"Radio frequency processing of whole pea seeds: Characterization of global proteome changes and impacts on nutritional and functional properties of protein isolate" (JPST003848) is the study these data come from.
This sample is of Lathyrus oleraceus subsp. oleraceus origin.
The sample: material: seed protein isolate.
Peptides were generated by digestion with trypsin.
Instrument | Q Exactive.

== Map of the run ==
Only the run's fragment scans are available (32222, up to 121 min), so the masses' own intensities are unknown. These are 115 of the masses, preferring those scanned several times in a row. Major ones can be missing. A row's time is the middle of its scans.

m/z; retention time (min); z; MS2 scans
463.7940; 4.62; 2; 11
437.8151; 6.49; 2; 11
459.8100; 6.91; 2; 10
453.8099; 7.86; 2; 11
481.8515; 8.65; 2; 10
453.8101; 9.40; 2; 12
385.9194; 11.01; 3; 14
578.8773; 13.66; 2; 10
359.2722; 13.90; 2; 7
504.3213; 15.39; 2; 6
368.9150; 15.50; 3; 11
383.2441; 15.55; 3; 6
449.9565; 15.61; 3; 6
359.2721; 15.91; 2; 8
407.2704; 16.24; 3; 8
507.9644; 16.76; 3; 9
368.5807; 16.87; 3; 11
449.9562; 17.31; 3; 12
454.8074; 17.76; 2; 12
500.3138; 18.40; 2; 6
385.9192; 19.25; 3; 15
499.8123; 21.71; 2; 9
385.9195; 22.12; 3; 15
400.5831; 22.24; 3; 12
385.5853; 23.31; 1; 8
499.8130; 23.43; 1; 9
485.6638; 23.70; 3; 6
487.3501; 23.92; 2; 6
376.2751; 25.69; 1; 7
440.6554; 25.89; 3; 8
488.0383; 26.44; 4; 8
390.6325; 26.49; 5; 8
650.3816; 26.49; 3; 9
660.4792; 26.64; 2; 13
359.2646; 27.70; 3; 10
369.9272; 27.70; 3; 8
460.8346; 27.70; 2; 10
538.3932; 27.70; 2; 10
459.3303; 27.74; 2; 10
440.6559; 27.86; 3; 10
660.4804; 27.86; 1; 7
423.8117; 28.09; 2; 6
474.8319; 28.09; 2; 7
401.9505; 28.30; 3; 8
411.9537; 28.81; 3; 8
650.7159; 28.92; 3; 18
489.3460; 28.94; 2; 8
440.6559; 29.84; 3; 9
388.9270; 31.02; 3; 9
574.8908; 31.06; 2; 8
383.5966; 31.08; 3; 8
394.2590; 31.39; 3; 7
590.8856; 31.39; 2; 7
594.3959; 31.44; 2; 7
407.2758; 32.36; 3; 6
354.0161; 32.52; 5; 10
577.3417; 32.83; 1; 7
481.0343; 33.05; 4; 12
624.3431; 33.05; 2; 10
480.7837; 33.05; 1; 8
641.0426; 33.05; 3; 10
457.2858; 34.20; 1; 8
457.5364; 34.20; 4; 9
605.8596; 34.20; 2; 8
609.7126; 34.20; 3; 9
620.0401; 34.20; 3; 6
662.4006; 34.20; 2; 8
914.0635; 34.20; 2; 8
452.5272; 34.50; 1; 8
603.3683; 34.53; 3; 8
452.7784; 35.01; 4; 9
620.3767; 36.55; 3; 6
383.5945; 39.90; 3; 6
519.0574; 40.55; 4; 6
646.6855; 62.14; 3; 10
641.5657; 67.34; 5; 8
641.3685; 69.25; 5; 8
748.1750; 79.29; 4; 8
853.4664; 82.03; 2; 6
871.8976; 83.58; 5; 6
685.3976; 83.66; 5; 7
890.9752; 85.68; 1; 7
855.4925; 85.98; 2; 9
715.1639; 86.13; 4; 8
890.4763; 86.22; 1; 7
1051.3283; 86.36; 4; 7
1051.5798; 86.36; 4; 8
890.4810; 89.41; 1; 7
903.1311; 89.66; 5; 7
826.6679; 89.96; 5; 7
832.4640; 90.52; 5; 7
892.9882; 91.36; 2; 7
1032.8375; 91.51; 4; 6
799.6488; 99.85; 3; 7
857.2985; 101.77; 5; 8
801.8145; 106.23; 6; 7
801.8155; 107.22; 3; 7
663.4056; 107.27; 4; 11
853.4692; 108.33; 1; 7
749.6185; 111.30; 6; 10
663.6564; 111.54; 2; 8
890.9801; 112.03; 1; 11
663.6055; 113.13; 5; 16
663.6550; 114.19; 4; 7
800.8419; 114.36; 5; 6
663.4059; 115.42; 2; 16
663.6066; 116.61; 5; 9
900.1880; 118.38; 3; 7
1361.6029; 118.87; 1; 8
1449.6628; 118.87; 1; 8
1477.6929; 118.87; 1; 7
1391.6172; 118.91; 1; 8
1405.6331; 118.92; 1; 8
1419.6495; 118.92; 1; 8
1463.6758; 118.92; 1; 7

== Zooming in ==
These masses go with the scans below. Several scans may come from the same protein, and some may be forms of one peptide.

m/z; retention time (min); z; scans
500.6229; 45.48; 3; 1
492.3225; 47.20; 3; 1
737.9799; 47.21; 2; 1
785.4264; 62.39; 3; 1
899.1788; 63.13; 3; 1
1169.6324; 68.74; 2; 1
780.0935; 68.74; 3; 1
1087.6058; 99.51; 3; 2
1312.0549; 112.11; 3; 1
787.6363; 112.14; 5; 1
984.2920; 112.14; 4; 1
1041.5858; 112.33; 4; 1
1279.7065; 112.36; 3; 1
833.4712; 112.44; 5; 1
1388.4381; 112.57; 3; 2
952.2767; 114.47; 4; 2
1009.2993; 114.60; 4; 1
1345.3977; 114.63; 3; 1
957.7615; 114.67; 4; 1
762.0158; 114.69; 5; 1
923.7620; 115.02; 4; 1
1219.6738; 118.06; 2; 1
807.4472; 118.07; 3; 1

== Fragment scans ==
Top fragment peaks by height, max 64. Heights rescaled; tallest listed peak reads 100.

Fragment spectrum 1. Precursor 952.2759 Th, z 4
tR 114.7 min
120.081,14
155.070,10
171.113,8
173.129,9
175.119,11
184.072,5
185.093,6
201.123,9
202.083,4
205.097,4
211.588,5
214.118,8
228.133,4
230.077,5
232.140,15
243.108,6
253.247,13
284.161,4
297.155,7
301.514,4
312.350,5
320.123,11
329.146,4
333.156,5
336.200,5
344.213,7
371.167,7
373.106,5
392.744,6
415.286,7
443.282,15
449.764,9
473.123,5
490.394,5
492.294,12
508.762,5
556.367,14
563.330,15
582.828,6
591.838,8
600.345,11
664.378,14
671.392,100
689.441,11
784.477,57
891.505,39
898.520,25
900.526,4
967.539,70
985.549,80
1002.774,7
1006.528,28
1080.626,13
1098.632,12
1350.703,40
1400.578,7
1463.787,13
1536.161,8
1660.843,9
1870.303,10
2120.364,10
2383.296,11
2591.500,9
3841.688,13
Plausible peptides:
* [+229.1629]-NVLDINSLTTVGGVIGQGFDILGSTVDNLTAFLGR (confidence 99%)
Annotation: F immonium (120.081), IG internal (171.113), SL-CO internal (173.129), y1 (175.119), NS-H2O internal (184.072), SL internal (201.123), NS internal (202.083), GF internal (205.097), VGG internal (214.118), IN internal (228.133), DN internal (230.077), y2 (232.140), GQG internal (243.108), GFD internal (320.123), VDN internal (329.146), QGF internal (333.156), b1 (344.213), a2 (415.286), b2 (443.282), y4 (492.294), b3 (556.367), y5 (563.330), y6 (664.378), b4 (671.392), b5 (784.477), y8 (891.505), b6 (898.520), b7-H2O (967.539), b7 (985.549), y9 (1006.528), b8-H2O (1080.626), b8 (1098.632), y13 (1350.703), y14 (1463.787)

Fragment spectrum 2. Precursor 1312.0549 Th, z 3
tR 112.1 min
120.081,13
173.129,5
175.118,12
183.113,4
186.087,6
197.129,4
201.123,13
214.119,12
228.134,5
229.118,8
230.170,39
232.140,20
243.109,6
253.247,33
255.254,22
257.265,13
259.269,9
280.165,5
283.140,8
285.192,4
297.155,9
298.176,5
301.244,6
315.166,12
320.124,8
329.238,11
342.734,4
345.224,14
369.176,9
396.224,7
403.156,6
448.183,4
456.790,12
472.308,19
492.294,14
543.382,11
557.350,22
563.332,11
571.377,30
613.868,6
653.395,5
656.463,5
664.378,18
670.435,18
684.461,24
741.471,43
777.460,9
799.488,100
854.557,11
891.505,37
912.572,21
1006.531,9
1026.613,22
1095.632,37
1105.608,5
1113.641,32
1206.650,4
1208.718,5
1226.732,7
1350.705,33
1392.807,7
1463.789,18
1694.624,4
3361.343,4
Compared with scan 1, this peptide measures about 128.07 Da heavier. Shared peaks include scan 1's y2, y4, y5, y6, y8, y9, y13 and y14. Shifted by that mass: scan 1's b7 to 1113.641 (b8 here).
Plausible peptides:
* K[+229.1629]NVLDINSLTTVGGVIGQGFDILGSTVDNLTAFLGR (confidence 95%)
Annotation: F immonium (120.081), SL-CO internal (173.129), y1 (175.118), SL-H2O internal (183.113), GQ internal (186.087), SL internal (201.123), NV internal (214.119), IN internal (228.134), LD internal (229.118), tag ion (230.170), y2 (232.140), GQG internal (243.109), INS-H2O internal (297.155), INS internal (315.166), GFD internal (320.124), b4++ (342.734), y3 (345.224), QGFD internal (448.183), b6++ (456.790), b2 (472.308), y4 (492.294), a3 (543.382), y5 (563.332), b3 (571.377), b9++ (613.868), a4 (656.463), y6 (664.378), b4 (684.461), y7 (777.460), b5 (799.488), y8 (891.505), b6 (912.572), y9 (1006.531), b7 (1026.613), b8-H2O (1095.632), y10 (1105.608), b8 (1113.641), y11 (1206.650), b9-H2O (1208.718), b9 (1226.732), y13 (1350.705), y14 (1463.789)

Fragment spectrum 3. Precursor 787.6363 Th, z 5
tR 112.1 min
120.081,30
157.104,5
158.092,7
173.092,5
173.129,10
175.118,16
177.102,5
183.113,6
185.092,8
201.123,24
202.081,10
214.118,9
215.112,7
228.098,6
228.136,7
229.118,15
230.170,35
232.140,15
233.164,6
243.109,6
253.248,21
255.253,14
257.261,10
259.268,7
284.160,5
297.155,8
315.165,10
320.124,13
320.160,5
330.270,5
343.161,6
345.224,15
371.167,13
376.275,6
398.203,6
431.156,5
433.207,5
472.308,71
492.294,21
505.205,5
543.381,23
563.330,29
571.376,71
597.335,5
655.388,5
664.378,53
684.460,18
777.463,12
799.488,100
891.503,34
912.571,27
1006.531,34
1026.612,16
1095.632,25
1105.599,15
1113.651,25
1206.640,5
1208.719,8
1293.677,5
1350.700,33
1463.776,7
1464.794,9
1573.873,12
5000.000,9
The same neutral mass as scan 2, at another charge and at about the same time. The peaks in common include that scan's y6, y7, y8, y9, y10, y11, y13 and y14.
Plausible peptides:
* K[+229.1629]NVLDINSLTTVGGVIGQGFDILGSTVDNLTAFLGR (confidence 99%)
Annotation: F immonium (120.081), y1-NH3 (158.092), TA internal (173.092), SL-CO internal (173.129), y1 (175.118), SL-H2O internal (183.113), SL internal (201.123), NS internal (202.081), NV internal (214.118), y2-NH3 (215.112), IN internal (228.136), LD internal (229.118), tag ion (230.170), y2 (232.140), GQG internal (243.109), INS-H2O internal (297.155), INS internal (315.165), GFD internal (320.124), TAF internal (320.160), a1 (330.270), DIN internal (343.161), y3 (345.224), GFDI internal (433.207), b2 (472.308), y4 (492.294), a3 (543.381), y5 (563.330), b3 (571.376), b10-H2O++ (655.388), y6 (664.378), b4 (684.460), y7 (777.463), b5 (799.488), y8 (891.503), b6 (912.571), y9 (1006.531), b7 (1026.612), b8-H2O (1095.632), y10 (1105.599), b8 (1113.651), y11 (1206.640), b9-H2O (1208.719), y12 (1293.677), y13 (1350.700), y14 (1463.776)

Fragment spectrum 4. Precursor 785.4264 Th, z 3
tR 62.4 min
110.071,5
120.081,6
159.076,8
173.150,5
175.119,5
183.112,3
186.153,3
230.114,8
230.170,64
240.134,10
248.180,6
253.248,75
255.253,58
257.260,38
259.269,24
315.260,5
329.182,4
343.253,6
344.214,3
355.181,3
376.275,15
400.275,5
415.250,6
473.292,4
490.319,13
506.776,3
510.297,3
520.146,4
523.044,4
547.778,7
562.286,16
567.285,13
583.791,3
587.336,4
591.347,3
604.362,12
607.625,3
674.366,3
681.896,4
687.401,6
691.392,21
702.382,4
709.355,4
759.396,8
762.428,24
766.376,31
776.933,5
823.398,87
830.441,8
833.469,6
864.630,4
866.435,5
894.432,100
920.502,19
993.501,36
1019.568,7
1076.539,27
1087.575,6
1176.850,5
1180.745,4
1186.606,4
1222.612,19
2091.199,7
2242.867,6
Plausible peptides:
* [+229.1629]-NAM[+15.9949]FGGAVTGALVSAASNNK[+229.1629] (confidence 99%)
Annotation: F immonium (120.081), TG internal (159.076), TGA internal (230.114), tag ion (230.170), GAVT internal (329.182), b1 (344.214), y1 (376.275), b2 (415.250), y2-NH3 (473.292), y2 (490.319), b3 (562.286), y3-NH3 (587.336), y3 (604.362), y4-NH3 (674.366), y4 (691.392), b5-CH4SO (702.382), b4 (709.355), b6-CH4SO (759.396), y5 (762.428), b5 (766.376), b6 (823.398), b7-CH4SO (830.441), y6 (833.469), a7 (866.435), b7 (894.432), y7 (920.502), b8 (993.501), y8 (1019.568), b9-H2O (1076.539), b10-CH4SO (1087.575), b11 (1222.612)

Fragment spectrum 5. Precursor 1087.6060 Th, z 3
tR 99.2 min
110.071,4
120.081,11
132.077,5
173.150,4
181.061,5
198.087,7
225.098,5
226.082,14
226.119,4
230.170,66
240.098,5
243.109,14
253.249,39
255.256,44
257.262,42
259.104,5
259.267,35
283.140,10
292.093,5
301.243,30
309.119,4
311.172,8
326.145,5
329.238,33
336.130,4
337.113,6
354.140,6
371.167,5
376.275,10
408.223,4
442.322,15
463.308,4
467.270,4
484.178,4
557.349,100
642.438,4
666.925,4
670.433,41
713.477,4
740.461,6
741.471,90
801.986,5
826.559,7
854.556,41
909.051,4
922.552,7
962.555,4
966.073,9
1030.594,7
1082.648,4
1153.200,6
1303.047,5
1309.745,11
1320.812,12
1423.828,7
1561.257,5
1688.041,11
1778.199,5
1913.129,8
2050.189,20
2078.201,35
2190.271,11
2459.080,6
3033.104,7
Plausible peptides: not identified

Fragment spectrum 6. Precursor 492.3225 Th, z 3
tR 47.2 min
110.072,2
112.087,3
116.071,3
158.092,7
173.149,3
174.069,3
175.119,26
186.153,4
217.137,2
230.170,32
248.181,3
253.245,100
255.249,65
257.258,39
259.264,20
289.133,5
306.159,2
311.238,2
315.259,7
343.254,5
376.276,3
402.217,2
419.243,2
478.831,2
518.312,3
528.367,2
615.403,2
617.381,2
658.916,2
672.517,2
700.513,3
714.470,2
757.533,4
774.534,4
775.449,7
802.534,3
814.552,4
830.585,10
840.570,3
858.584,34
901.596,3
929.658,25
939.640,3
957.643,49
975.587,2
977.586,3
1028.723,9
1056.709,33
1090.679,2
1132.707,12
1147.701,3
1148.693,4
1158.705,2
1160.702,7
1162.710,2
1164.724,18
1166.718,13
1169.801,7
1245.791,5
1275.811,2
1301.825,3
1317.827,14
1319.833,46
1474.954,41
Plausible peptides:
* [+229.1629]-IK[+229.1629]GTVVLMR (confidence 99%)
Annotation: R-NH3 immonium (112.087), y1-NH3 (158.092), y1 (175.119), tag ion (230.170), y2-NH3 (289.133), y2 (306.159), a1 (315.259), b1 (343.254), y3-NH3 (402.217), y3 (419.243), y4 (518.312), K[+229.1629]GTV internal (615.403), y5 (617.381), a2 (672.517), b2 (700.513), b3 (757.533), y7 (775.449), a4 (830.585), b4-H2O (840.570), b4 (858.584), a5 (929.658), b5-H2O (939.640), b5 (957.643), a6 (1028.723), b6 (1056.709), y8 (1132.707), b7 (1169.801), prec (1474.954)

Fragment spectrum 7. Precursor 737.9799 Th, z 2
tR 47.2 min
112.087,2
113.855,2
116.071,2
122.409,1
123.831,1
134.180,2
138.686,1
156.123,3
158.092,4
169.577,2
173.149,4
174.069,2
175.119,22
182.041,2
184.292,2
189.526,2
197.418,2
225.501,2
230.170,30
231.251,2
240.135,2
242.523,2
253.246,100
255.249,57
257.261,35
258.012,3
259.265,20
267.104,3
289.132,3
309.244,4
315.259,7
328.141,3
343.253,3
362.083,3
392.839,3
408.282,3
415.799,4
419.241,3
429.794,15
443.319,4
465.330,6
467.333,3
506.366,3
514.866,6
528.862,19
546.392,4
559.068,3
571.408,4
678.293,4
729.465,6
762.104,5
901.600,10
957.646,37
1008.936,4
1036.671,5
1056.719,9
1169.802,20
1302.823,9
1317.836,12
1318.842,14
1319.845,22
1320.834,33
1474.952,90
The same neutral mass as scan 6, in a different charge state and at about the same time. Shared peaks include that scan's b1, b5, b6, b7, y1 and y3.
Plausible peptides:
* [+229.1629]-IK[+229.1629]GTVVLMR (confidence 98%)
Annotation: R-NH3 immonium (112.087), y1-NH3 (158.092), y1 (175.119), tag ion (230.170), y2-NH3 (289.132), a1 (315.259), b1 (343.253), y3 (419.241), b4++ (429.794), b6++ (528.862), prec-NH3++ (729.465), b5 (957.646), b6 (1056.719), b7 (1169.802), prec (1474.952)

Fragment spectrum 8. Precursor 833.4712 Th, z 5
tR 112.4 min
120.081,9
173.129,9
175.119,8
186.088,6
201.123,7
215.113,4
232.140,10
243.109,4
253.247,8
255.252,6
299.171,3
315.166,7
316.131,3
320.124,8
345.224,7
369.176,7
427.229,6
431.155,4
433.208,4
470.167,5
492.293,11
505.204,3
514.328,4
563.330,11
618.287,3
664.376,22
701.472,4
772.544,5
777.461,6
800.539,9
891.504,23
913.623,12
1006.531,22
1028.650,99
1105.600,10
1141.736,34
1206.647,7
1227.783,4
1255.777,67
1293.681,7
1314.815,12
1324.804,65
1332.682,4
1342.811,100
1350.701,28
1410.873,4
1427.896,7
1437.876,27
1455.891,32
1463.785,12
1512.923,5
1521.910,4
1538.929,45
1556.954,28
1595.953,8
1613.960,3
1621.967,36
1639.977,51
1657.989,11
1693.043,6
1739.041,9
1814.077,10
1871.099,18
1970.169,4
Relative to scan 3, the neutral mass is about 229.17 Da heavier. Shared peaks include scan 3's y7, y8, y9, y10, y11, y12, y13 and y14. Moved by the same mass: scan 3's b2 to 701.472, b3 to 800.539, b4 to 913.623, b5 to 1028.650, b6 to 1141.736.
Plausible peptides:
* [+229.1629]-K[+229.1629]NVLDINSLTTVGGVIGQGFDILGSTVDNLTAFLGR (confidence 99%)
Annotation: F immonium (120.081), SL-CO internal (173.129), y1 (175.119), GQ internal (186.088), SL internal (201.123), y2-NH3 (215.113), y2 (232.140), GQG internal (243.109), IGQ internal (299.171), INS internal (315.166), GFD internal (320.124), y3 (345.224), GFDI internal (433.208), y4 (492.293), y5 (563.330), y6 (664.376), b2 (701.472), a3 (772.544), y7 (777.461), b3 (800.539), y8 (891.504), b4 (913.623), y9 (1006.531), b5 (1028.650), y10 (1105.600), b6 (1141.736), y11 (1206.647), a7 (1227.783), b7 (1255.777), y12 (1293.681), a8 (1314.815), b8-H2O (1324.804), y13-H2O (1332.682), b8 (1342.811), y13 (1350.701), a9 (1427.896), b9-H2O (1437.876), b9 (1455.891), y14 (1463.785), b10-H2O (1538.929), b10 (1556.954), b11-H2O (1639.977), b11 (1657.989), b12-H2O (1739.041), b13 (1814.077), b14 (1871.099), b15 (1970.169)

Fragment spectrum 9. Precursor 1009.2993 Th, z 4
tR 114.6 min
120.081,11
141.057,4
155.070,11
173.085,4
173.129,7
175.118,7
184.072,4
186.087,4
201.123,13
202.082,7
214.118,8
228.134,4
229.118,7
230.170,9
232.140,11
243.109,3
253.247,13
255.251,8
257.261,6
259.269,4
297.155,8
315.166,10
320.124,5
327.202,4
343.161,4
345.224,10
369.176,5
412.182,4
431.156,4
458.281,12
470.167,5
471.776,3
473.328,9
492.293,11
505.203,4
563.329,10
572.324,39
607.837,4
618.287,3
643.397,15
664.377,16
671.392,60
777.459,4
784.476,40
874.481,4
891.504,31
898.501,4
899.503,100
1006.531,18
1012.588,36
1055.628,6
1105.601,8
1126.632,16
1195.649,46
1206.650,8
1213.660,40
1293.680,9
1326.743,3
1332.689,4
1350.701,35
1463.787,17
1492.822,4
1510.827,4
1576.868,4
Compared with scan 3, this peptide measures about 100.02 Da heavier. Shared peaks include that scan's y7, y8, y9, y10, y11, y12, y13 and y14. Shifted by that mass: that scan's b2 to 572.324, b3 to 671.392, b4 to 784.476, b5 to 899.503, b6 to 1012.588.
Plausible peptides:
* [+229.1629]-K[+100.0160]NVLDINSLTTVGGVIGQGFDILGSTVDNLTAFLGR (confidence 90%)
Annotation: F immonium (120.081), SL-CO internal (173.129), y1 (175.118), NS-H2O internal (184.072), GQ internal (186.087), SL internal (201.123), NS internal (202.082), NV internal (214.118), IN internal (228.134), LD internal (229.118), tag ion (230.170), y2 (232.140), GQG internal (243.109), INS-H2O internal (297.155), INS internal (315.166), GFD internal (320.124), NVL internal (327.202), DIN internal (343.161), y3 (345.224), b1 (458.281), y4 (492.293), y5 (563.329), b2 (572.324), a3 (643.397), y6 (664.377), b3 (671.392), y7 (777.459), b4 (784.476), y8-NH3 (874.481), y8 (891.504), b5 (899.503), y9 (1006.531), b6 (1012.588), y10 (1105.601), b7 (1126.632), b8-H2O (1195.649), y11 (1206.650), b8 (1213.660), y12 (1293.680), b9 (1326.743), y13-H2O (1332.689), y13 (1350.701), y14 (1463.787), b11-H2O (1510.827), y15 (1576.868)

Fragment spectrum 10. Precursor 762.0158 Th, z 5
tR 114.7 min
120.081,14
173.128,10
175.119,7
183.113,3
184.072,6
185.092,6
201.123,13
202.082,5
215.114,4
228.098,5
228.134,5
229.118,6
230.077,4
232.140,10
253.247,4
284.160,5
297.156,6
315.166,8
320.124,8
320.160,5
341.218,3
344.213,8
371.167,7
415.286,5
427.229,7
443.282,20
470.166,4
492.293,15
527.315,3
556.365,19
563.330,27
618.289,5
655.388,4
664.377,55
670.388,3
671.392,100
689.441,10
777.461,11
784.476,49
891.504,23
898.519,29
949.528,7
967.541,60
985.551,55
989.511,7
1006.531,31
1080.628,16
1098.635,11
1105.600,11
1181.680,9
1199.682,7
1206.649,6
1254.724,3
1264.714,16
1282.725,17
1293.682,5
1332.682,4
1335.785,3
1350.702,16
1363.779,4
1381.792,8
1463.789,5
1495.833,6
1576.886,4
The same neutral mass as scan 1, in a different charge state and at about the same time. Recurring here: that scan's y2, y4, y5, y6, y8, y9, y13 and y14.
Plausible peptides:
* [+229.1629]-NVLDINSLTTVGGVIGQGFDILGSTVDNLTAFLGR (confidence 99%)
Annotation: F immonium (120.081), SL-CO internal (173.128), y1 (175.119), SL-H2O internal (183.113), NS-H2O internal (184.072), SL internal (201.123), NS internal (202.082), y2-NH3 (215.114), IN internal (228.134), LD internal (229.118), DN internal (230.077), y2 (232.140), INS-H2O internal (297.156), INS internal (315.166), GFD internal (320.124), TAF internal (320.160), b1 (344.213), a2 (415.286), b2 (443.282), y4 (492.293), b3 (556.365), y5 (563.330), y6 (664.377), b4 (671.392), y7 (777.461), b5 (784.476), y8 (891.504), b6 (898.519), b7-H2O (967.541), b7 (985.551), y9-NH3 (989.511), y9 (1006.531), b8-H2O (1080.628), b8 (1098.635), y10 (1105.600), b9-H2O (1181.680), b9 (1199.682), y11 (1206.649), b10-H2O (1282.725), y12 (1293.682), y13-H2O (1332.682), y13 (1350.702), b11-H2O (1381.792), y14 (1463.789), b13-H2O (1495.833)

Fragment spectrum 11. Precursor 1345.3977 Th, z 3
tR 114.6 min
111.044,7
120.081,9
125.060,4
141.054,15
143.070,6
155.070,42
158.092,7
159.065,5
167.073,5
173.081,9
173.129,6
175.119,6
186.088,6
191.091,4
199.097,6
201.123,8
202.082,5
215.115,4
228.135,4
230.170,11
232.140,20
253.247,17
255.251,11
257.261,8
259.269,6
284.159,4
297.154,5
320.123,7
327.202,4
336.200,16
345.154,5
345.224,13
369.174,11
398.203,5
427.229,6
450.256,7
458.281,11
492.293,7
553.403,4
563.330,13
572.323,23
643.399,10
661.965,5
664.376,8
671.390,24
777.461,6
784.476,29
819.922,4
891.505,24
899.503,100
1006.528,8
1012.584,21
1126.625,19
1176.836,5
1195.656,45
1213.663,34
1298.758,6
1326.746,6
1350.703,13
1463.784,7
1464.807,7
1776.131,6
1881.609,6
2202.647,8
The same neutral mass as scan 9, at another charge and at about the same time. The peaks in common include that scan's y4, y5, y6, y7, y8, y9, y13 and y14.
Plausible peptides:
* [+229.1629]-K[+100.0160]NVLDINSLTTVGGVIGQGFDILGSTVDNLTAFLGR (confidence 90%)
Annotation: F immonium (120.081), y1-NH3 (158.092), SL-CO internal (173.129), y1 (175.119), GQ internal (186.088), SL internal (201.123), NS internal (202.082), y2-NH3 (215.115), IN internal (228.135), tag ion (230.170), y2 (232.140), GFD internal (320.123), NVL internal (327.202), b3++ (336.200), y3 (345.224), b5++ (450.256), b1 (458.281), y4 (492.293), y5 (563.330), b2 (572.323), a3 (643.399), y6 (664.376), b3 (671.390), y7 (777.461), b4 (784.476), y8 (891.505), b5 (899.503), y9 (1006.528), b6 (1012.584), b7 (1126.625), b8-H2O (1195.656), b8 (1213.663), a9 (1298.758), b9 (1326.746), y13 (1350.703), y14 (1463.784)

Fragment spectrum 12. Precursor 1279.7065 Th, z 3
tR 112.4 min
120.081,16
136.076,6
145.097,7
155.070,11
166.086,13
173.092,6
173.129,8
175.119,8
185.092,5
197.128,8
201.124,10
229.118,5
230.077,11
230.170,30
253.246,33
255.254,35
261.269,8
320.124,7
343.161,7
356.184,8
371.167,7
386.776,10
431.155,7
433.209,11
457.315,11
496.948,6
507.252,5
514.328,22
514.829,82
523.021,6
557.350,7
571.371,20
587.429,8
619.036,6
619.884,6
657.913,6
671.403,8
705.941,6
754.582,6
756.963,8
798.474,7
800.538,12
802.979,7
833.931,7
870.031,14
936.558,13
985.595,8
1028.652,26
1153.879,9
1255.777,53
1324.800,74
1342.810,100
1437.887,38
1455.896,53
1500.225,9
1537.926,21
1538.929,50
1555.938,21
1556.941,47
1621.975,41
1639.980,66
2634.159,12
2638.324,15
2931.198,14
Relative to scan 8, the neutral mass is about 326.22 Da lighter. Recurring here: that scan's b3, b5, b7, b8, b9 and b10.
Plausible peptides:
* [+229.1629]-K[+229.1629]NVLDINSLTTVGGVIGQGFDILGSTVDNLTAF (confidence 90%)
Annotation: F immonium (120.081), TA-CO internal (145.097), y1 (166.086), TA internal (173.092), SL-CO internal (173.129), SL internal (201.124), LD internal (229.118), DN internal (230.077), tag ion (230.170), GFD internal (320.124), DIN internal (343.161), GFDI internal (433.209), b4++ (457.315), b5++ (514.829), b6++ (571.371), b1 (587.429), b7-NH3++ (619.884), b3 (800.538), b12-H2O++ (870.031), b15++ (985.595), b5 (1028.652), b7 (1255.777), b8-H2O (1324.800), b8 (1342.810), b9-H2O (1437.887), b9 (1455.896), b10-H2O (1538.929), b10 (1556.941), b11-H2O (1639.980)

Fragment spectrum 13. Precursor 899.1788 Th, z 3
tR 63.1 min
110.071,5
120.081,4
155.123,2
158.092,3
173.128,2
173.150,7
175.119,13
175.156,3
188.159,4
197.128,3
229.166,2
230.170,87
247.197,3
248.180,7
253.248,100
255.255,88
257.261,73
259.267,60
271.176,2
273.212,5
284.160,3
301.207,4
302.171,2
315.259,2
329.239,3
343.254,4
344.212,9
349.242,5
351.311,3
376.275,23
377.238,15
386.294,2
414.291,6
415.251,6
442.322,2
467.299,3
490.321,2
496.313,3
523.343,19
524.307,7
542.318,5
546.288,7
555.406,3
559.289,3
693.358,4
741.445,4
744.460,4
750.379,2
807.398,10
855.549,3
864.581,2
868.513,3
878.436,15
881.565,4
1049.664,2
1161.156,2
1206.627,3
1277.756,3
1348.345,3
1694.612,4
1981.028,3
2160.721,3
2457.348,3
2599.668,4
Compared with scan 4, the neutral mass is about 341.26 Da heavier. The peaks in common include scan 4's b1, b2 and y1.
Plausible peptides:
* [+229.1629]-NAMFGGAVTGALVSAASNNK[+229.1629]K[+229.1629] (confidence 90%)
Annotation: F immonium (120.081), tag ion (230.170), b1 (344.212), y1 (376.275), b2 (415.251), b3 (546.288), b4 (693.358), b5 (750.379), b6 (807.398), b7 (878.436), y8 (1277.756)

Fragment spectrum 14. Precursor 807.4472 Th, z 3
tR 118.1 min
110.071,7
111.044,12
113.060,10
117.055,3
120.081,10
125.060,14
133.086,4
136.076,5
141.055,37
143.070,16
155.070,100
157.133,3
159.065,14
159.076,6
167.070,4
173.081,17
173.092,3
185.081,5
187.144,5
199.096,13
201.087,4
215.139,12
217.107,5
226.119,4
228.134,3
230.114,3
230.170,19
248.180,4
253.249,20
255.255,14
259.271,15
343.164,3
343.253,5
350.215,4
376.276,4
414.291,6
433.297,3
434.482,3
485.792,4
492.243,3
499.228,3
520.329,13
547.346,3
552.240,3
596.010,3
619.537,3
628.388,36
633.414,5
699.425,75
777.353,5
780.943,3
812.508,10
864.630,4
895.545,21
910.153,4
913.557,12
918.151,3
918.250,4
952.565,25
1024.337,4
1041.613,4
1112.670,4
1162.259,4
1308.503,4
Plausible peptides:
* [+229.1629]-IAVDAITGAAIATAAEFINYLT[-18.0106] (confidence 25%)
* [+229.1629]-IAVDAITGAAIAT[-18.0106]AAEFINYLT (confidence 10%)
* other (confidence 65%)
The peaks do not settle the modification site.
Annotation for the leading candidate: F immonium (120.081), Y immonium (136.076), y2 (215.139), TGA internal (230.114), tag ion (230.170), b1 (343.253), b2 (414.291), y4 (492.243), b4 (628.388), b5 (699.425), b6 (812.508), b7-H2O (895.545), b7 (913.557), b8-H2O (952.565), b9 (1041.613)

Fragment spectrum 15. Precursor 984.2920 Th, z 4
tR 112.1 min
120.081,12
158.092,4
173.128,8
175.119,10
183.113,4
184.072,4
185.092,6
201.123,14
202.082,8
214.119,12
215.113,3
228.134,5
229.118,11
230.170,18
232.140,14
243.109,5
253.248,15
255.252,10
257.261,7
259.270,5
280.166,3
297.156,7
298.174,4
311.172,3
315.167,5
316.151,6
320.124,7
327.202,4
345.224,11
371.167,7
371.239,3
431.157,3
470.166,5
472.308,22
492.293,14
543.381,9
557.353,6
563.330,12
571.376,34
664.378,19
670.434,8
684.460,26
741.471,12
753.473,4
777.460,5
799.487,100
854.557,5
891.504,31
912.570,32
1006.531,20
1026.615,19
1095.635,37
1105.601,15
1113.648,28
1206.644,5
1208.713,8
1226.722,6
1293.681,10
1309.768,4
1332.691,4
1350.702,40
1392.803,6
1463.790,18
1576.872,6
Same neutral mass as scan 2, in a different charge state and at about the same time. Shared peaks include that scan's y6, y7, y8, y9, y10, y11, y13 and y14.
Plausible peptides:
* K[+229.1629]NVLDINSLTTVGGVIGQGFDILGSTVDNLTAFLGR (confidence 99%)
Annotation: F immonium (120.081), y1-NH3 (158.092), SL-CO internal (173.128), y1 (175.119), SL-H2O internal (183.113), NS-H2O internal (184.072), SL internal (201.123), NS internal (202.082), NV internal (214.119), y2-NH3 (215.113), IN internal (228.134), LD internal (229.118), tag ion (230.170), y2 (232.140), GQG internal (243.109), INS-H2O internal (297.156), INS internal (315.167), TVD internal (316.151), GFD internal (320.124), NVL internal (327.202), y3 (345.224), b2 (472.308), y4 (492.293), a3 (543.381), y5 (563.330), b3 (571.376), y6 (664.378), b4 (684.460), y7 (777.460), b5 (799.487), y8 (891.504), b6 (912.570), y9 (1006.531), b7 (1026.615), b8-H2O (1095.635), y10 (1105.601), b8 (1113.648), y11 (1206.644), b9-H2O (1208.713), b9 (1226.722), y12 (1293.681), b10-H2O (1309.768), y13-H2O (1332.691), y13 (1350.702), y14 (1463.790), y15 (1576.872)

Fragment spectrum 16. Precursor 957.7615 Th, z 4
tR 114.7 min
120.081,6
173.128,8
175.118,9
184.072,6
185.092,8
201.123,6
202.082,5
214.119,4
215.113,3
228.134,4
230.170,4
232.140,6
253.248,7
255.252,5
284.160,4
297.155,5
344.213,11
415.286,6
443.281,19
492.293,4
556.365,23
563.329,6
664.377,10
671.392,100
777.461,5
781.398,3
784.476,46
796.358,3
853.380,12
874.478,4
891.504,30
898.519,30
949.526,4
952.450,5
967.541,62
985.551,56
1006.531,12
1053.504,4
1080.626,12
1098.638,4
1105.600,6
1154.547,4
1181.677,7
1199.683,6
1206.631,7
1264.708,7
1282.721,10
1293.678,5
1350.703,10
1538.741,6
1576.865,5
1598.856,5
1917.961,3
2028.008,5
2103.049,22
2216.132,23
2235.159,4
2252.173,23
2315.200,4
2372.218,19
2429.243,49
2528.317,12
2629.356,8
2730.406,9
Compared with scan 1, this peptide measures about 21.94 Da heavier. Recurring here: scan 1's y1, y2, y4, y5, y6, y8, y9 and y13.
Plausible peptides:
* [+229.1629]-NVLDINSLTTVGGVIGQGFDILGSTVDNLTAFLGR plus a sodium ion in place of a proton (+21.982 Da), site not determined (confidence 90%)
Annotation: F immonium (120.081), SL-CO internal (173.128), y1 (175.118), NS-H2O internal (184.072), SL internal (201.123), NS internal (202.082), VGG internal (214.119), y2-NH3 (215.113), IN internal (228.134), tag ion (230.170), y2 (232.140), b1 (344.213), a2 (415.286), b2 (443.281), y4 (492.293), b3 (556.365), y5 (563.329), y6 (664.377), b4 (671.392), y7 (777.461), b5 (784.476), y8-NH3 (874.478), y8 (891.504), b6 (898.519), b7-H2O (967.541), b7 (985.551), y9 (1006.531), b8-H2O (1080.626), b8 (1098.638), y10 (1105.600), b9-H2O (1181.677), b9 (1199.683), b10-H2O (1282.721), y12 (1293.678), y13 (1350.703), y15 (1576.865), y18 (1917.961), y19-H2O (2028.008), y20 (2103.049), y21 (2216.132), b20-NH3 (2235.159), b20 (2252.173), y22 (2315.200), y23 (2372.218), y24 (2429.243), y25 (2528.317), y26 (2629.356), y27 (2730.406)

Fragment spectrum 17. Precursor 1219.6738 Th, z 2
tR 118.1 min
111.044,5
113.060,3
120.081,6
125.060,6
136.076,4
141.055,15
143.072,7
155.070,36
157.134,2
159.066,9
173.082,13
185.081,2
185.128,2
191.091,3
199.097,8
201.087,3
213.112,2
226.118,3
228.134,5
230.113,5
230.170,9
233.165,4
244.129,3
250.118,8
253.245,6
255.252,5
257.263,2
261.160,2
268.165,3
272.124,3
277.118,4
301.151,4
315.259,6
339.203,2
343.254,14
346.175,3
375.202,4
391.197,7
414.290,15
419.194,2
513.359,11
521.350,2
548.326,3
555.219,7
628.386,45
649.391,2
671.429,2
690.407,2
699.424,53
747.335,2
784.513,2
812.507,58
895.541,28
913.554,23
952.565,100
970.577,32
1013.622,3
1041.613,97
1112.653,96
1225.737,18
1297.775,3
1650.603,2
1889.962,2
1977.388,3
Plausible peptides:
* [+229.1629]-IAVDAITGAAIATAAEFINYLT (confidence 99%)
Annotation: F immonium (120.081), Y immonium (136.076), AI-CO internal (157.134), AI internal (185.128), AE internal (201.087), ATA-H2O internal (226.118), IN internal (228.134), TGA internal (230.113), tag ion (230.170), FI-CO internal (233.165), ATA internal (244.129), FI internal (261.160), AAE internal (272.124), EF internal (277.118), TGAA internal (301.151), a1 (315.259), b1 (343.254), FIN internal (375.202), INY internal (391.197), b2 (414.290), AAEF internal (419.194), b3 (513.359), b4 (628.386), a5 (671.429), b5 (699.424), a6 (784.513), b6 (812.507), b7-H2O (895.541), b7 (913.554), b8-H2O (952.565), b8 (970.577), a9 (1013.622), b9 (1041.613), b10 (1112.653), b11 (1225.737)

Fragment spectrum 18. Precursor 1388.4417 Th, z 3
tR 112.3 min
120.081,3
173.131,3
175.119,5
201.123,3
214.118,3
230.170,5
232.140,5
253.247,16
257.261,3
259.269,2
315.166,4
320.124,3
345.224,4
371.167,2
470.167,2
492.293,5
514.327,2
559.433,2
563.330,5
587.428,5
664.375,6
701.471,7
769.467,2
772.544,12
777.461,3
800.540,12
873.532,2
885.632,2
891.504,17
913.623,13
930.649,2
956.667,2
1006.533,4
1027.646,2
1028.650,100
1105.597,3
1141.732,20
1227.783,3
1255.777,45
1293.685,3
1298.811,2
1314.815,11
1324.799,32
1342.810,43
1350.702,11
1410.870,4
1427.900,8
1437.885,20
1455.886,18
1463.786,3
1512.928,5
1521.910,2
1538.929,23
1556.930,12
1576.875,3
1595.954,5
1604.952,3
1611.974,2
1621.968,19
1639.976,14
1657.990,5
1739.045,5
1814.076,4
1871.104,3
The same neutral mass as scan 8, in a different charge state and at about the same time. The peaks in common include that scan's y6, y7, y8, y9, y10, y12, y13 and y14.
Plausible peptides:
* [+229.1629]-K[+229.1629]NVLDINSLTTVGGVIGQGFDILGSTVDNLTAFLGR (confidence 99%)
Annotation: F immonium (120.081), y1 (175.119), SL internal (201.123), NV internal (214.118), tag ion (230.170), y2 (232.140), INS internal (315.166), GFD internal (320.124), y3 (345.224), y4 (492.293), a1 (559.433), y5 (563.330), b1 (587.428), y6 (664.375), b2 (701.471), a3 (772.544), y7 (777.461), b3 (800.540), a4 (885.632), y8 (891.504), b4 (913.623), y9 (1006.533), b5 (1028.650), y10 (1105.597), b6 (1141.732), a7 (1227.783), b7 (1255.777), y12 (1293.685), a8 (1314.815), b8-H2O (1324.799), b8 (1342.810), y13 (1350.702), a9 (1427.900), b9-H2O (1437.885), b9 (1455.886), y14 (1463.786), b10-H2O (1538.929), b10 (1556.930), y15 (1576.875), b11-H2O (1639.976), b11 (1657.990), b12-H2O (1739.045), b13 (1814.076), b14 (1871.104)

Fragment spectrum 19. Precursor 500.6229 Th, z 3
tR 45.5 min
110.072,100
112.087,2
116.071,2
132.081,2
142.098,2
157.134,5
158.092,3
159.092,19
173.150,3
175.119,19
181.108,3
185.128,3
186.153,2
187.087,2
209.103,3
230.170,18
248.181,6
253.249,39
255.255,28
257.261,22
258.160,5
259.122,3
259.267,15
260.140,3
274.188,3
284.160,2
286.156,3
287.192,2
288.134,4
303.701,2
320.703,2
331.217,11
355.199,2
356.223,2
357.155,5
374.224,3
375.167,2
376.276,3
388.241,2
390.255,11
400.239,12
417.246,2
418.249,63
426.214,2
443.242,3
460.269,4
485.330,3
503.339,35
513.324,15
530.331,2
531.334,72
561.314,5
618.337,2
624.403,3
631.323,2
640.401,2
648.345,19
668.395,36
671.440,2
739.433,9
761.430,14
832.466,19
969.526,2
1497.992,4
Plausible peptides:
* [+229.1629]-TSIHAISTWVR (confidence 99%)
Annotation: H immonium (110.072), R-NH3 immonium (112.087), AI-CO internal (157.134), y1-NH3 (158.092), W immonium (159.092), y1 (175.119), HA-CO internal (181.108), AI internal (185.128), HA internal (209.103), tag ion (230.170), WV-CO internal (258.160), TW-CO internal (260.140), y2 (274.188), WV internal (286.156), TW internal (288.134), b1 (331.217), STW-H2O internal (357.155), STW internal (375.167), a2 (390.255), b2-H2O (400.239), b2 (418.249), y3-NH3 (443.242), y3 (460.269), a3 (503.339), b3-H2O (513.324), b3 (531.334), y4 (561.314), y5-NH3 (631.323), a4 (640.401), y5 (648.345), b4 (668.395), b5 (739.433), y6 (761.430), y7 (832.466), y8 (969.526)

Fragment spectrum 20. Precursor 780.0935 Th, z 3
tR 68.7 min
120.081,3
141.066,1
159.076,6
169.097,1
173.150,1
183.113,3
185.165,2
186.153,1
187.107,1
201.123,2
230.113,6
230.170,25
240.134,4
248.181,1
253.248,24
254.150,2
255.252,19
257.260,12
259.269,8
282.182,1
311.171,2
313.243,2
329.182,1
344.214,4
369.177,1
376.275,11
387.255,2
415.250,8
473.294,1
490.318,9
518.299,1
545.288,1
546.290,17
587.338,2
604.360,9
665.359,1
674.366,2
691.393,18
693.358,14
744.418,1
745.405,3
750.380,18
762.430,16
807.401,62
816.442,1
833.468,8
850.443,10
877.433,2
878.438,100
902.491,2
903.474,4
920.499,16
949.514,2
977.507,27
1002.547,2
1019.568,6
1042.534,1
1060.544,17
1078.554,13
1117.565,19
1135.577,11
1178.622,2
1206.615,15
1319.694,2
Against scan 4, this peptide measures about 16.00 Da lighter. The peaks in common include that scan's y1, y2, y3, y4, y5, y6, y7 and y8. Moved by the same mass: that scan's b3 to 546.290, b4 to 693.358, b5 to 750.380, b6 to 807.401, b7 to 878.438.
Plausible peptides:
* [+229.1629]-NAMFGGAVTGALVSAASNNK[+229.1629] (confidence 99%)
Annotation: F immonium (120.081), TG-H2O internal (141.066), TG internal (159.076), VS-H2O internal (169.097), VT-H2O internal (183.113), VS internal (187.107), VT internal (201.123), TGA internal (230.113), tag ion (230.170), GAVT internal (329.182), b1 (344.214), y1 (376.275), a2 (387.255), b2 (415.250), y2-NH3 (473.294), y2 (490.318), a3 (518.299), b3 (546.290), y3-NH3 (587.338), y3 (604.360), a4 (665.359), y4-NH3 (674.366), y4 (691.393), b4 (693.358), y5-H2O (744.418), y5-NH3 (745.405), b5 (750.380), y5 (762.430), b6 (807.401), y6-NH3 (816.442), y6 (833.468), a7 (850.443), b7 (878.438), y7-H2O (902.491), y7-NH3 (903.474), y7 (920.499), a8 (949.514), b8 (977.507), y8-NH3 (1002.547), y8 (1019.568), b9-H2O (1060.544), b9 (1078.554), b10-H2O (1117.565), b10 (1135.577), a11 (1178.622), b11 (1206.615), b12 (1319.694)

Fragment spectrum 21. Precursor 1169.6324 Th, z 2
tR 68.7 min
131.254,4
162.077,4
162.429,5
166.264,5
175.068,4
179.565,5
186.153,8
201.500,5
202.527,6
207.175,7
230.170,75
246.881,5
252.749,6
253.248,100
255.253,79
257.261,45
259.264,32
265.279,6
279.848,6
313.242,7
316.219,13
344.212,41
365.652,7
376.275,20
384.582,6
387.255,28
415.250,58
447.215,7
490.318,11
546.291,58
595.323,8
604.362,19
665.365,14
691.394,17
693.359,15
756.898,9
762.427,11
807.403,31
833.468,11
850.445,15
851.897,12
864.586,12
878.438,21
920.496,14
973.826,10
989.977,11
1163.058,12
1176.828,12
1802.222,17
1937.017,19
The same neutral mass as scan 20, in a different charge state and at about the same time. Recurring here: scan 20's b7, y1, y2, y3, y4, y5, y6 and y7.
Plausible peptides:
* [+229.1629]-NAMFGGAVTGALVSAASNNK[+229.1629] (confidence 99%)
Annotation: tag ion (230.170), a1 (316.219), b1 (344.212), y1 (376.275), a2 (387.255), b2 (415.250), y2 (490.318), b3 (546.291), y3 (604.362), a4 (665.365), y4 (691.394), b4 (693.359), y5 (762.427), b6 (807.403), y6 (833.468), a7 (850.445), b7 (878.438), y7 (920.496)

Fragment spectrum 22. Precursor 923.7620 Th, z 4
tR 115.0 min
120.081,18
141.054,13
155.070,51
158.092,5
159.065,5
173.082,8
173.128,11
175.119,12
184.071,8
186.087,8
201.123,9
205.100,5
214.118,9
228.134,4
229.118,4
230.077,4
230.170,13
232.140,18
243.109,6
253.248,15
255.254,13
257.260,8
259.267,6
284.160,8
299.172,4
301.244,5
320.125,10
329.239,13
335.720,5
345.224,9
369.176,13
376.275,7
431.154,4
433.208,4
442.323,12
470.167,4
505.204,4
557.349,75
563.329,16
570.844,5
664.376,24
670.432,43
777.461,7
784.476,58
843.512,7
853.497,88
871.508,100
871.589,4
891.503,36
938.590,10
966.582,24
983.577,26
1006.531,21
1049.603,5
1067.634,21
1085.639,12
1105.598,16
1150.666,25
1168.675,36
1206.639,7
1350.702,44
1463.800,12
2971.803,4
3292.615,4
Against scan 10, this peptide measures about 114.02 Da lighter. The peaks in common include scan 10's y5, y6, y7, y8, y9, y10, y11 and y13. Shifted by that mass: scan 10's b7 to 871.508 (b6 here), b9 to 1085.639 (b8 here).
Plausible peptides:
* [+229.1629]-VLDINSLTTVGGVIGQGFDILGSTVDNLTAFLGR (confidence 99%)
Annotation: F immonium (120.081), y1-NH3 (158.092), SL-CO internal (173.128), y1 (175.119), GQ internal (186.087), SL internal (201.123), VGG internal (214.118), IN internal (228.134), LD internal (229.118), DN internal (230.077), tag ion (230.170), y2 (232.140), GQG internal (243.109), IGQ internal (299.172), a1 (301.244), GFD internal (320.125), b1 (329.239), y3 (345.224), GFDI internal (433.208), b2 (442.323), b3 (557.349), y5 (563.329), y6 (664.376), b4 (670.432), y7 (777.461), b5 (784.476), a6 (843.512), b6-H2O (853.497), b6 (871.508), y8 (891.503), b7-H2O (966.582), y9 (1006.531), b8-H2O (1067.634), b8 (1085.639), y10 (1105.598), b9-H2O (1168.675), y11 (1206.639), y13 (1350.702)

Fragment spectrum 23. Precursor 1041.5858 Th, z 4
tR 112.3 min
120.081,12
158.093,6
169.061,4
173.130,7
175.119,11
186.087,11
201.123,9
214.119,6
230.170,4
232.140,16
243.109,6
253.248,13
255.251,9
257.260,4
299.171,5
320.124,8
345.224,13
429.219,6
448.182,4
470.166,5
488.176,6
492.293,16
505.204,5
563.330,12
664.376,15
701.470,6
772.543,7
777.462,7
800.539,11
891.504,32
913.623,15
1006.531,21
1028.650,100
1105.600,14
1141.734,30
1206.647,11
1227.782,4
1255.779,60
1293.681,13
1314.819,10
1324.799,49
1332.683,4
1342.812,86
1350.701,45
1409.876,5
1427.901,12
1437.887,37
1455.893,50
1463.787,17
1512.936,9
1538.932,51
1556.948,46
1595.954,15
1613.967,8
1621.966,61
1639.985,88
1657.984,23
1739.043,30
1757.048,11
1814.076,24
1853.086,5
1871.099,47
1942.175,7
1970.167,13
Same neutral mass as scan 8, in a different charge state and at about the same time. Recurring here: that scan's y7, y8, y9, y10, y11, y12, y13 and y14.
Plausible peptides:
* [+229.1629]-K[+229.1629]NVLDINSLTTVGGVIGQGFDILGSTVDNLTAFLGR (confidence 99%)
Annotation: F immonium (120.081), y1-NH3 (158.093), SL-CO internal (173.130), y1 (175.119), GQ internal (186.087), SL internal (201.123), NV internal (214.119), tag ion (230.170), y2 (232.140), GQG internal (243.109), IGQ internal (299.171), GFD internal (320.124), y3 (345.224), QGFD internal (448.182), y4 (492.293), y5 (563.330), y6 (664.376), b2 (701.470), a3 (772.543), y7 (777.462), b3 (800.539), y8 (891.504), b4 (913.623), y9 (1006.531), b5 (1028.650), y10 (1105.600), b6 (1141.734), y11 (1206.647), a7 (1227.782), b7 (1255.779), y12 (1293.681), a8 (1314.819), b8-H2O (1324.799), y13-H2O (1332.683), b8 (1342.812), y13 (1350.701), a9 (1427.901), b9-H2O (1437.887), b9 (1455.893), y14 (1463.787), b10-H2O (1538.932), b10 (1556.948), b11-H2O (1639.985), b11 (1657.984), b12-H2O (1739.043), b12 (1757.048), b13 (1814.076), b14-H2O (1853.086), b14 (1871.099), a15 (1942.175), b15 (1970.167)

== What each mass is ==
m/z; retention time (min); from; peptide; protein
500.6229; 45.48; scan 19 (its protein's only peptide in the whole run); [+229.1629]-TSIHAISTWVR; ER lumen protein retaining receptor (A0A9D4VRB7) (rests on one peptide)
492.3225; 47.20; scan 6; [+229.1629]-IK[+229.1629]GTVVLMR; LOX1.3
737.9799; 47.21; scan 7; [+229.1629]-IK[+229.1629]GTVVLMR; LOX1.3
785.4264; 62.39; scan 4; [+229.1629]-NAM[+15.9949]FGGAVTGALVSAASNNK[+229.1629]; OEP16
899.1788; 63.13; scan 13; [+229.1629]-NAMFGGAVTGALVSAASNNK[+229.1629]K[+229.1629]; OEP16
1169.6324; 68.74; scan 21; [+229.1629]-NAMFGGAVTGALVSAASNNK[+229.1629]; OEP16
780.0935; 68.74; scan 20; [+229.1629]-NAMFGGAVTGALVSAASNNK[+229.1629]; OEP16
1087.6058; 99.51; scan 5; unlabelled; -
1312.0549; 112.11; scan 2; K[+229.1629]NVLDINSLTTVGGVIGQGFDILGSTVDNLTAFLGR; LOX1.3
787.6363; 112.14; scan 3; K[+229.1629]NVLDINSLTTVGGVIGQGFDILGSTVDNLTAFLGR; LOX1.3
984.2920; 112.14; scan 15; K[+229.1629]NVLDINSLTTVGGVIGQGFDILGSTVDNLTAFLGR; LOX1.3
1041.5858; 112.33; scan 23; [+229.1629]-K[+229.1629]NVLDINSLTTVGGVIGQGFDILGSTVDNLTAFLGR; LOX1.3
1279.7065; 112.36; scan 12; [+229.1629]-K[+229.1629]NVLDINSLTTVGGVIGQGFDILGSTVDNLTAF; LOX1.3
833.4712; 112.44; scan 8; [+229.1629]-K[+229.1629]NVLDINSLTTVGGVIGQGFDILGSTVDNLTAFLGR; LOX1.3
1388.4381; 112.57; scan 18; [+229.1629]-K[+229.1629]NVLDINSLTTVGGVIGQGFDILGSTVDNLTAFLGR; LOX1.3
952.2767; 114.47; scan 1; [+229.1629]-NVLDINSLTTVGGVIGQGFDILGSTVDNLTAFLGR; LOX1.3
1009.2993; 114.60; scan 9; [+229.1629]-K[+100.0160]NVLDINSLTTVGGVIGQGFDILGSTVDNLTAFLGR; LOX1.3
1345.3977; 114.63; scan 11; [+229.1629]-K[+100.0160]NVLDINSLTTVGGVIGQGFDILGSTVDNLTAFLGR; LOX1.3
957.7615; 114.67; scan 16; [+229.1629]-NVLDINSLTTVGGVIGQGFDILGSTVDNLTAFLGR with a sodium ion in place of a proton (+21.982 Da) (unlocalised); LOX1.3
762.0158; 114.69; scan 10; [+229.1629]-NVLDINSLTTVGGVIGQGFDILGSTVDNLTAFLGR; LOX1.3
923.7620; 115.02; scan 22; [+229.1629]-VLDINSLTTVGGVIGQGFDILGSTVDNLTAFLGR; LOX1.3
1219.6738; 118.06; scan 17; [+229.1629]-IAVDAITGAAIATAAEFINYLT; OEP16
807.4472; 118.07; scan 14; [+229.1629]-IAVDAITGAAIATAAEFINYLT[-18.0106] (only a guess); OEP16, if the peptide is right

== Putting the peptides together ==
- Scans 1, 2, 3, 6, 7, 8, 9, 10, 11, 12, 15, 16, 18, 22 and 23: 5 peptides of Seed linoleate 9S-lipoxygenase-3 (LOX1.3, P09918). These scans cover residues 15-59 of its 861 residues.
- Scans 4, 13, 17, 20 and 21: 3 peptides of Outer envelope pore protein 16, chloroplastic (OEP16, Q41050). These scans cover residues 102-122 and 125-146 of its 146 residues. Scan 14 may belong here too.